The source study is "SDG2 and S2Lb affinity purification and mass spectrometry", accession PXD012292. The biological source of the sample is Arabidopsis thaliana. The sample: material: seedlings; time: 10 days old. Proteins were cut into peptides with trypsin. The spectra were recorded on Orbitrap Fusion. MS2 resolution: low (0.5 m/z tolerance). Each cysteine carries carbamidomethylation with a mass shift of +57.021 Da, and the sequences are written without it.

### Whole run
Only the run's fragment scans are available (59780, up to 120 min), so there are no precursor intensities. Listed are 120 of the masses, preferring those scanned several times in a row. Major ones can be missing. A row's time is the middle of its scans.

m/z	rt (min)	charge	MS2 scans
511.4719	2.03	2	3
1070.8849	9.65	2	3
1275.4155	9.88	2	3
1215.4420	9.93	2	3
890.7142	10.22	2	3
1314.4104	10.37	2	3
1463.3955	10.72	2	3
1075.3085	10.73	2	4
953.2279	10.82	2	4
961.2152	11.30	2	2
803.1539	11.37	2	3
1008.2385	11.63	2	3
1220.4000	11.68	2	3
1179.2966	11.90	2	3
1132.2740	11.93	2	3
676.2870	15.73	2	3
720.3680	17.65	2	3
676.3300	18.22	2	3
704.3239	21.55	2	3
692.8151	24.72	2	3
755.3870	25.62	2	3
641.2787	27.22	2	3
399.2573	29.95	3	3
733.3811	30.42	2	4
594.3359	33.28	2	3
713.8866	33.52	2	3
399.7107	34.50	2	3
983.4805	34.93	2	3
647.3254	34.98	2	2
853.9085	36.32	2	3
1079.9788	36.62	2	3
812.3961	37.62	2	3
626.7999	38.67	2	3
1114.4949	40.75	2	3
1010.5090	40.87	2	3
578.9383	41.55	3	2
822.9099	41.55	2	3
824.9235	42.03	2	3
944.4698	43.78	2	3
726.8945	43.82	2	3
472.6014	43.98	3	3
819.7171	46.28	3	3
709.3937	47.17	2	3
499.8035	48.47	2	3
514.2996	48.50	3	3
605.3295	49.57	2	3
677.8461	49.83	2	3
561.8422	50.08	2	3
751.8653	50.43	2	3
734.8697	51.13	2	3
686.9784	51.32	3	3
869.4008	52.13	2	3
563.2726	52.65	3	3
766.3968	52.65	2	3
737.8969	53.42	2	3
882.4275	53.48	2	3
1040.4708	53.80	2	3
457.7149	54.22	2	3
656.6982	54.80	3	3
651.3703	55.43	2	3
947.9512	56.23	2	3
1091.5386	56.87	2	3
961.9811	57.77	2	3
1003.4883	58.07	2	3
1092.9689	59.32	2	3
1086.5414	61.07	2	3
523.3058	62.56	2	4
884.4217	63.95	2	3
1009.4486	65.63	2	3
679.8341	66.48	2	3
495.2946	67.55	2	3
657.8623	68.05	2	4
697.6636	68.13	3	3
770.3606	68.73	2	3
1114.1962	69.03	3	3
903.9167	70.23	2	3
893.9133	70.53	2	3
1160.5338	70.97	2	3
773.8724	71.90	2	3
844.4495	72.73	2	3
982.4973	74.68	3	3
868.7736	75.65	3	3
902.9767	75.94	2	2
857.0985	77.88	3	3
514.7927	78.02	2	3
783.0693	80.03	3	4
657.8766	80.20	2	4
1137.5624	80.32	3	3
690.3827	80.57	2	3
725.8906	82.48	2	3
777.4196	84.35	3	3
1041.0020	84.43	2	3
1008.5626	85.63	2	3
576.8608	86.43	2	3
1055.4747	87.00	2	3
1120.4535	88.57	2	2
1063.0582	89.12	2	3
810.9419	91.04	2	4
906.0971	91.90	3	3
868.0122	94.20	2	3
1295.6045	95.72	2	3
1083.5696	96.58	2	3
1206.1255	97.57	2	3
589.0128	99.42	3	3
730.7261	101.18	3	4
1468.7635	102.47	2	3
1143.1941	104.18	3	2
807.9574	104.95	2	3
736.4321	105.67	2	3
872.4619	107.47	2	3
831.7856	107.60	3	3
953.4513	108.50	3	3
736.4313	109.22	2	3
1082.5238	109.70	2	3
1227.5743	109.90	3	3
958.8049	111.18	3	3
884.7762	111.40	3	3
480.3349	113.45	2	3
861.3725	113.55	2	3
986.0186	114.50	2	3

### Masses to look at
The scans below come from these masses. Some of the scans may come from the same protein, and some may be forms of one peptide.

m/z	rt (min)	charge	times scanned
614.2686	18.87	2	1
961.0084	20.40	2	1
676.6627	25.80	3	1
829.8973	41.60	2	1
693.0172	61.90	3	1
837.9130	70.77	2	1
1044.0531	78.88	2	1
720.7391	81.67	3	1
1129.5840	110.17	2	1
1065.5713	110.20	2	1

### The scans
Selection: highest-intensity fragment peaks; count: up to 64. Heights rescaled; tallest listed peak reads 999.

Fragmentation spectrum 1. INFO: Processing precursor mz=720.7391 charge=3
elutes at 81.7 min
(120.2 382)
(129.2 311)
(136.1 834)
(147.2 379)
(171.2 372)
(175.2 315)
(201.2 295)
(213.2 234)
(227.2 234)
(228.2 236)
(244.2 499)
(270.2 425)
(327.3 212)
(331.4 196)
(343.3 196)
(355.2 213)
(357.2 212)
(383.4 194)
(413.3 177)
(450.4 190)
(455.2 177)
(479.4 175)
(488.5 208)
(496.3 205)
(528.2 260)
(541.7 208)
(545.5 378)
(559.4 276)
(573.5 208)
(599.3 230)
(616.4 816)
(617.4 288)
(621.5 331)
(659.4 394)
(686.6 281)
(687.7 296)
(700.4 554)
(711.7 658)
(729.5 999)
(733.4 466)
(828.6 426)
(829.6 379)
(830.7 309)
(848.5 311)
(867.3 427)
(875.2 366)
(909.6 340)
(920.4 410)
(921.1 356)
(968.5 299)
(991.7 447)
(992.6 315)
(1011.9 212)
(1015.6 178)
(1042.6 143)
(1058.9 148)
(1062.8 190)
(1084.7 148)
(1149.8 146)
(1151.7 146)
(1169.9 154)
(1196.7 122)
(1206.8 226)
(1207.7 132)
Top candidate: VAVIGSGISGLGSAYVLANQGVK [99%]
Protein: Amine oxidase domain-containing protein (At3g23530, A0A654FBA2)
Fragment ions:
- 729.5: y7
- 136.1: imm(Y)
- 616.4: y6
- 991.7: y9
- 828.6: y8
- 270.2: b3
- 147.2: y1
- 545.5: y5
- 171.2: b2
- 992.6: y9 isotope
- 129.2: y1-H2O
- 617.4: y6 isotope
- 228.2: y2-H2O
- 1206.8: y12
- 496.3: y9++
- 383.4: b4
- 1062.8: y10
- 413.3: y4-H2O
- 1169.9: b14
- 1151.7: b14-H2O
- 1149.8: y11
- 1207.7: y12 isotope

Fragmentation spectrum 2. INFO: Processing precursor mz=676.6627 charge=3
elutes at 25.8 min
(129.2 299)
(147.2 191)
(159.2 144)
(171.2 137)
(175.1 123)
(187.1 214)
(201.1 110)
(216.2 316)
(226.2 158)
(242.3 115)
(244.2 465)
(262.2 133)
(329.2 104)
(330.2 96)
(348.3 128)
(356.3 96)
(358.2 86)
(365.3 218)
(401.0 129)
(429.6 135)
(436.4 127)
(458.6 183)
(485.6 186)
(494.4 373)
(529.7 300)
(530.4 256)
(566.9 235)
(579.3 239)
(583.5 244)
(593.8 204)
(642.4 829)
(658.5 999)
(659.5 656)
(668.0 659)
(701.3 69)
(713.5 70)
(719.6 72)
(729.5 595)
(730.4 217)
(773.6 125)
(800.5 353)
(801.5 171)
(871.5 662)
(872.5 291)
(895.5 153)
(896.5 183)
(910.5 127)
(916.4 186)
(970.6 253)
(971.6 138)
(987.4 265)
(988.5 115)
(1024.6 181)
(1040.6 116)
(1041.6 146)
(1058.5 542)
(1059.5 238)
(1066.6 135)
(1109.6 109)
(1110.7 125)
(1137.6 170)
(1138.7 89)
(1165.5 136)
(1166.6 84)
Top candidate: no reliable match

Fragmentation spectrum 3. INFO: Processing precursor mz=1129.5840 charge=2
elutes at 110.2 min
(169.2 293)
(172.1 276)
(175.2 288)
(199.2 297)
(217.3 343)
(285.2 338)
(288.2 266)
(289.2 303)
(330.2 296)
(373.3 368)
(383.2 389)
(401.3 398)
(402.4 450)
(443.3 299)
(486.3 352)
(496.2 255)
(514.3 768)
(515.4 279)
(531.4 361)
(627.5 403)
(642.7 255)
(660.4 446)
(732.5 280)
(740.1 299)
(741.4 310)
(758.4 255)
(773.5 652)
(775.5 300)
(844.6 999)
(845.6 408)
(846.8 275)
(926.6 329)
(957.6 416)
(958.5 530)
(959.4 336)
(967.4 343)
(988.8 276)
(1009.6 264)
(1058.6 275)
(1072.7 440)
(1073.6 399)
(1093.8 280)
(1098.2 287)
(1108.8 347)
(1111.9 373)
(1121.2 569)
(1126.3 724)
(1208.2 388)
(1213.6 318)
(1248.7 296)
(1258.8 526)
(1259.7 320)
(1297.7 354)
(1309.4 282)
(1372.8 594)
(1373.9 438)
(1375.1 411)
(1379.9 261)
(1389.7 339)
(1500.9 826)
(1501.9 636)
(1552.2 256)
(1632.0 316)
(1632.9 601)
Top candidate: LASEILMQNWDIALEELNR [99%]
Protein: Eukaryotic translation initiation factor 3 subunit E (TIF3E1, Q9C5Z3)
Fragment ions:
- 844.6: y7
- 1500.9: y12
- 514.3: b5
- 773.5: y6
- 1501.9: y12 isotope
- 1372.8: y11
- 1258.8: y10
- 402.4: y3
- 660.4: y5
- 1072.7: y9
- 1373.9: y11 isotope
- 957.6: y8
- 845.6: y7 isotope
- 627.5: b6
- 401.3: b4
- 383.2: b4-H2O
- 373.3: a4
- 531.4: y4
- 1259.7: y10 isotope
- 1632.0: y13
- 289.2: y2
- 175.2: y1
- 515.4: b5 isotope
- 496.2: b5-H2O
- 758.4: b7

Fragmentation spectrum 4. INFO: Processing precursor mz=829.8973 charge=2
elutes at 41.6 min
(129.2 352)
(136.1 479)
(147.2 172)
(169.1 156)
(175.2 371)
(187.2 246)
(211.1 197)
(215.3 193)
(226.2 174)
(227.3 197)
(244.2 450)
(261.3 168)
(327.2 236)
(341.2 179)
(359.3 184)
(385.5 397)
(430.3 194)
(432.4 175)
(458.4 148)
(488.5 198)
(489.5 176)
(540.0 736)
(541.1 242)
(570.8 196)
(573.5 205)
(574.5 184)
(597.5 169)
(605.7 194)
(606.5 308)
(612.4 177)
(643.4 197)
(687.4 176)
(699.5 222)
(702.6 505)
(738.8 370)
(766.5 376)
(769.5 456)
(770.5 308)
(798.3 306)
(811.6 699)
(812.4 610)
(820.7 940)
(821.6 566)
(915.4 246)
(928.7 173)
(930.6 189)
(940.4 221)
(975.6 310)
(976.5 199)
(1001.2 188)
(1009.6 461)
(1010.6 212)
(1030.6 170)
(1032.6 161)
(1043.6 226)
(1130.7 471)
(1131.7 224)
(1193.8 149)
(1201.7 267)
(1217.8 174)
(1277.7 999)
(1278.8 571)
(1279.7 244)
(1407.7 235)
Top candidate: EGGDVASLDAAEAQTPK [99%]
Protein: Suppressor of mec-8 and unc-52 protein homolog 2 (SMU2, O48713)
Fragment ions:
- 820.7: prec-H2O++
- 1130.7: y11
- 244.2: b3 or y2
- 129.2: y1-H2O
- 1201.7: y12
- 187.2: b2
- 915.4: b10
- 1043.6: y10
- 1131.7: y11 isotope
- 227.3: y2-NH3
- 430.3: a5
- 930.6: y9
- 359.3: b4
- 341.2: b4-H2O
- 226.2: b3-H2O or y2-H2O
- 147.2: y1
- 169.1: b2-H2O
- 458.4: b5

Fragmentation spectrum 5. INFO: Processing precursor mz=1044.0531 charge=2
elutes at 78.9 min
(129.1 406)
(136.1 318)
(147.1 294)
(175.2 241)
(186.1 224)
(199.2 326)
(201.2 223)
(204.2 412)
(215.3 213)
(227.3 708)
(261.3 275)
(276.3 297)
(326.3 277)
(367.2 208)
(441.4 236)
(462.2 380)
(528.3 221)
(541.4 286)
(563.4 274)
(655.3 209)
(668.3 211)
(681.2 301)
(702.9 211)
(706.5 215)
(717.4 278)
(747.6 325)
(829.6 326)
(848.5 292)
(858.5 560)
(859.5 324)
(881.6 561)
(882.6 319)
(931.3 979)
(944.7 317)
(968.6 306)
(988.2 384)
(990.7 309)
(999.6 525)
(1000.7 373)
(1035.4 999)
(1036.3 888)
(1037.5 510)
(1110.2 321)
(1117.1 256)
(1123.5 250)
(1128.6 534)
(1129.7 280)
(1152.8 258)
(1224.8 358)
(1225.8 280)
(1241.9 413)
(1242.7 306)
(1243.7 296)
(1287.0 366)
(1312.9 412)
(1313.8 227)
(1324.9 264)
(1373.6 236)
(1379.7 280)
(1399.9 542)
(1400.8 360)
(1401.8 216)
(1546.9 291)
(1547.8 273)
Top candidate: ILVNTFSALEHDALTSVEK [99%]
Protein: UDP-glycosyltransferase 75C1 (UGT75C1, Q0WW21)
Fragment ions:
- 1035.4: prec-H2O++
- 931.3: y17++
- 227.3: b2
- 881.6: y16++
- 1399.9: y13
- 1128.6: y10
- 999.6: y9
- 1241.9: y11
- 1312.9: y12
- 129.1: y1-H2O
- 1000.7: y9 isotope
- 1400.8: y13 isotope
- 829.6: b8-NH3
- 199.2: a2
- 747.6: y7
- 1242.7: y11 isotope
- 276.3: y2
- 147.1: y1
- 1546.9: y14
- 541.4: b5
- 1129.7: y10 isotope
- 1225.8: b11
- 326.3: b3
- 563.4: y5
- 1547.8: y14 isotope
- 1313.8: y12 isotope
- 706.5: b13++

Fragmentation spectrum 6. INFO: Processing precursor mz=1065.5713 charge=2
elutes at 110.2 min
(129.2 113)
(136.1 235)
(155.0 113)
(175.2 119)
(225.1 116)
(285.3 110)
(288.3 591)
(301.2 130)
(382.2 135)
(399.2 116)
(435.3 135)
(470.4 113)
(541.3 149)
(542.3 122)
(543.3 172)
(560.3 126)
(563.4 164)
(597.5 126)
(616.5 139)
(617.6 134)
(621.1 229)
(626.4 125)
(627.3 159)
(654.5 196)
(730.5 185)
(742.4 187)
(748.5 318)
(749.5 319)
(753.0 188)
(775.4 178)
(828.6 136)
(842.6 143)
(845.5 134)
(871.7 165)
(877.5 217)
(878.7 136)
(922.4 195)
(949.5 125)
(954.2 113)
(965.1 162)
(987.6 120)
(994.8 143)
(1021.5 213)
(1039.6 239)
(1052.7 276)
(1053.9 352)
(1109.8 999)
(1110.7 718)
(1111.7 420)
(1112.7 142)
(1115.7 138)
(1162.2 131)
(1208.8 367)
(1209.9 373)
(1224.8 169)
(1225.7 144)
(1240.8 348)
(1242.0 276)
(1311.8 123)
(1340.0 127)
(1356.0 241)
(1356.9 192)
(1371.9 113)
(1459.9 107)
Top candidate: IGNDCSQFVGPLLLNELLK [99%]
Protein: ABC transporter C family member 1 (ABCC1, Q9C8G9)
Fragment ions:
- 1109.8: y10
- 1110.7: y10 isotope
- 1208.8: y11
- 1052.7: y9
- 1356.0: y12
- 1021.5: b9
- 922.4: b8
- 1356.9: y12 isotope
- 775.4: b7
- 543.3: b5-NH3
- 842.6: y7
- 616.5: y5
- 382.2: b4-H2O
- 560.3: b5
- 129.2: y1-H2O
- 285.3: b3

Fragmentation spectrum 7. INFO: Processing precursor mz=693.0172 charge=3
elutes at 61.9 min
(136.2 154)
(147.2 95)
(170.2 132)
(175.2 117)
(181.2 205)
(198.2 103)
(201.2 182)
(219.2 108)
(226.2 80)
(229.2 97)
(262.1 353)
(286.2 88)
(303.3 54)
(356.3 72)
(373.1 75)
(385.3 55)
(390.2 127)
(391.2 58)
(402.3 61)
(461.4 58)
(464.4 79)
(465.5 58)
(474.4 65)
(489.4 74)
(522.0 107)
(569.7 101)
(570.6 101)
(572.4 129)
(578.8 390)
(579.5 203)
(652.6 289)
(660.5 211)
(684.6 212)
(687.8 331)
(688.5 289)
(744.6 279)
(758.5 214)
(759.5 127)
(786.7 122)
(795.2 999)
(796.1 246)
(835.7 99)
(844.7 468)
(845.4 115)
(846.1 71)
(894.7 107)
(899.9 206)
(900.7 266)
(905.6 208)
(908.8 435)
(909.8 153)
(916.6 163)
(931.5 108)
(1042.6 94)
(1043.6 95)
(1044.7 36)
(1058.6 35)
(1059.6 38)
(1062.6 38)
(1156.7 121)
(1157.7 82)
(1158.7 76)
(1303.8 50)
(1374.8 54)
Top candidate: NM(ox)QVTIAFNHFGEGLVQR [99%]
Protein: Probable pectate lyase 18 (At4g24780, Q9C5M8) (or a close relative)
Fragment ions:
- 795.2: y14++
- 844.7: y15++
- 908.8: y16++
- 578.8: y10++
- 262.1: b2
- 652.6: y11++
- 744.6: y13++ or b13-H2O++
- 758.5: y7
- 660.5: b11++
- 905.6: y8
- 572.4: y5
- 759.5: y7 isotope
- 390.2: b3
- 1156.7: y10
- 175.2: y1
- 522.0: y9++
- 835.7: y15-H2O++
- 1042.6: y9
- 286.2: y2-NH3
- 1157.7: y10 isotope
- 373.1: b3-NH3
- 489.4: b4
- 402.3: y3
- 385.3: y3-NH3
- 1374.8: y12
- 303.3: y2
- 1303.8: y11

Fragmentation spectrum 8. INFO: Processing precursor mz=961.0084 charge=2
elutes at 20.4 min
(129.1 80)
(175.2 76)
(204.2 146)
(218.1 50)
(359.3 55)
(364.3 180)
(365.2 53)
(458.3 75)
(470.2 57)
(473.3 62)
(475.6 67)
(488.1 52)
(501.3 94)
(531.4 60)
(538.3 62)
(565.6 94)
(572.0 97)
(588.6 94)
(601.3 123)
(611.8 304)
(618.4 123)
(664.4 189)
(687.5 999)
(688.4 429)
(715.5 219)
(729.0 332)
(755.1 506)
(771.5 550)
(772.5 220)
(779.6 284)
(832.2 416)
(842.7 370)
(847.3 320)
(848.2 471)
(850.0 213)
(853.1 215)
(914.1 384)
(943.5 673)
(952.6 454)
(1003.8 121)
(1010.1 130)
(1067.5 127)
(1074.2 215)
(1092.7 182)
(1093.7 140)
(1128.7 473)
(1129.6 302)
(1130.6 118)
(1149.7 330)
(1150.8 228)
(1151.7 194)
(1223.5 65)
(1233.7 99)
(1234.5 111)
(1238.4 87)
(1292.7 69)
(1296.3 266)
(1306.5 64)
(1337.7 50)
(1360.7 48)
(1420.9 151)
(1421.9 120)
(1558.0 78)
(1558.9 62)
Top candidate: LIHHGATVTYSTAVSAHR [75%] / none of these [25%]
Protein: UDP-glycosyltransferase 75C1 (UGT75C1, Q0WW21), if the peptide is right
Fragment ions:
- 848.2: y16++
- 779.6: y15++
- 1092.7: y10
- 364.3: b3
- 1420.9: y14
- 601.3: a6
- 1421.9: y14 isotope
- 501.3: b4
- 1558.0: y15
- 175.2: y1
- 1292.7: y12
- 473.3: a4
- 1558.9: y15 isotope
- 470.2: y4

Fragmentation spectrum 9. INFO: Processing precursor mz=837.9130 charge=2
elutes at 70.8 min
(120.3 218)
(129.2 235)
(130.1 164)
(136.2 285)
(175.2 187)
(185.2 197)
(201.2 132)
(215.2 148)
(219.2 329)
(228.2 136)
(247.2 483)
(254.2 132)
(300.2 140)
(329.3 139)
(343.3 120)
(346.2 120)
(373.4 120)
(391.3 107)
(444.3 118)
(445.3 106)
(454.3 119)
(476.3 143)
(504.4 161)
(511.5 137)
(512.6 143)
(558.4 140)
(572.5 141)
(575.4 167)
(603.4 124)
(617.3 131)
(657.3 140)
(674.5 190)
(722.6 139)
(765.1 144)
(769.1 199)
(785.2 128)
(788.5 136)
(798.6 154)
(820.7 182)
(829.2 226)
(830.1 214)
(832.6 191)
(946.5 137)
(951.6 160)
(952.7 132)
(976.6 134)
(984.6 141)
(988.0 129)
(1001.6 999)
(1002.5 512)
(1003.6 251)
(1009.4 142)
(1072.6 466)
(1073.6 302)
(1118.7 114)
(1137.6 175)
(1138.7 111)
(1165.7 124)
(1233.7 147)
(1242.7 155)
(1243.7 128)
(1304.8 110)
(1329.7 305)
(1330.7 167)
Top candidate: FVVSGLAPASEYCFK [95%]
Protein: VIN3-like protein 2 (VIL2, Q9SUM4)
Fragment ions:
- 1001.6: y8
- 1002.5: y8 isotope
- 247.2: b2
- 1072.6: y9
- 219.2: a2
- 1329.7: y12
- 1073.6: y9 isotope
- 136.2: imm(Y)
- 129.2: y1-H2O
- 829.2: prec-H2O++
- 674.5: b7
- 1330.7: y12 isotope
- 575.4: a6
- 1242.7: y11
- 617.3: y4
- 1243.7: y11 isotope
- 603.4: b6
- 346.2: b3
- 454.3: y3

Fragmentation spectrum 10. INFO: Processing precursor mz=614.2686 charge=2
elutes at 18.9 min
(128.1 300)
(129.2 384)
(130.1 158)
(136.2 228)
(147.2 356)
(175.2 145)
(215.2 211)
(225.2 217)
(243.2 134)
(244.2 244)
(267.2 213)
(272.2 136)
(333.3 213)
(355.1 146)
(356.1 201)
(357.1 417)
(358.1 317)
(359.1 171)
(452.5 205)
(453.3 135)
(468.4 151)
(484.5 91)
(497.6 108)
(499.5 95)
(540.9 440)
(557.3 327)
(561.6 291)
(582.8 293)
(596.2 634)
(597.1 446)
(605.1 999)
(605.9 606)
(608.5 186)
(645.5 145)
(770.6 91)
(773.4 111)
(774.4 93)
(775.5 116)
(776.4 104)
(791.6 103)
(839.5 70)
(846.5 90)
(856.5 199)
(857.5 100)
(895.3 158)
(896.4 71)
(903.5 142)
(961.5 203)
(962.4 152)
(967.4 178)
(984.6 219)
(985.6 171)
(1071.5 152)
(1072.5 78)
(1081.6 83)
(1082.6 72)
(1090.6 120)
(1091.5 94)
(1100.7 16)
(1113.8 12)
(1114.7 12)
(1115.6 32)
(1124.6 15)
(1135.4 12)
Top candidate: HEDAPESEWK [99%]
Protein: Probable pectate lyase 18 (At4g24780, Q9C5M8)
Fragment ions:
- 605.1: prec-H2O++
- 129.2: y1-H2O
- 147.2: y1
- 267.2: b2
- 333.3: y2
- 961.5: y8
- 895.3: b8
- 962.4: y8 isotope
- 1090.6: y9
- 775.5: y6
- 1091.5: y9 isotope
- 846.5: y7
- 1081.6: b9
- 1082.6: b9 isotope
- 896.4: b8 isotope

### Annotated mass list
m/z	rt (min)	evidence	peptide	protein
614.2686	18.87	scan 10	HEDAPESEWK	At4g24780
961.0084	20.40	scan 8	LIHHGATVTYSTAVSAHR (uncertain)	UGT75C1, if the peptide is right
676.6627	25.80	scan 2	unassigned	-
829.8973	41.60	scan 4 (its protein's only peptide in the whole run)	EGGDVASLDAAEAQTPK	SMU2 (rests on one peptide)
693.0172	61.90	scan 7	NM(ox)QVTIAFNHFGEGLVQR	At4g24780 (or a close relative)
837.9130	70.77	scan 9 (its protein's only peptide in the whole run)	FVVSGLAPASEYCFK	VIL2 (rests on one peptide)
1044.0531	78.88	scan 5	ILVNTFSALEHDALTSVEK	UGT75C1
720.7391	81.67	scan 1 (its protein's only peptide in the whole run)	VAVIGSGISGLGSAYVLANQGVK	Amine oxidase domain-containing protein (A0A654FBA2) (rests on one peptide)
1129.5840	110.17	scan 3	LASEILMQNWDIALEELNR	TIF3E1
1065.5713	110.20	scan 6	IGNDCSQFVGPLLLNELLK	ABCC1

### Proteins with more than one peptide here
- Scans 7 and 10: 2 peptides of Probable pectate lyase 18 (At4g24780, Q9C5M8). These scans cover residues 269-286 and 339-348 of its 408 residues. 1 of the peptides could also come from a close relative.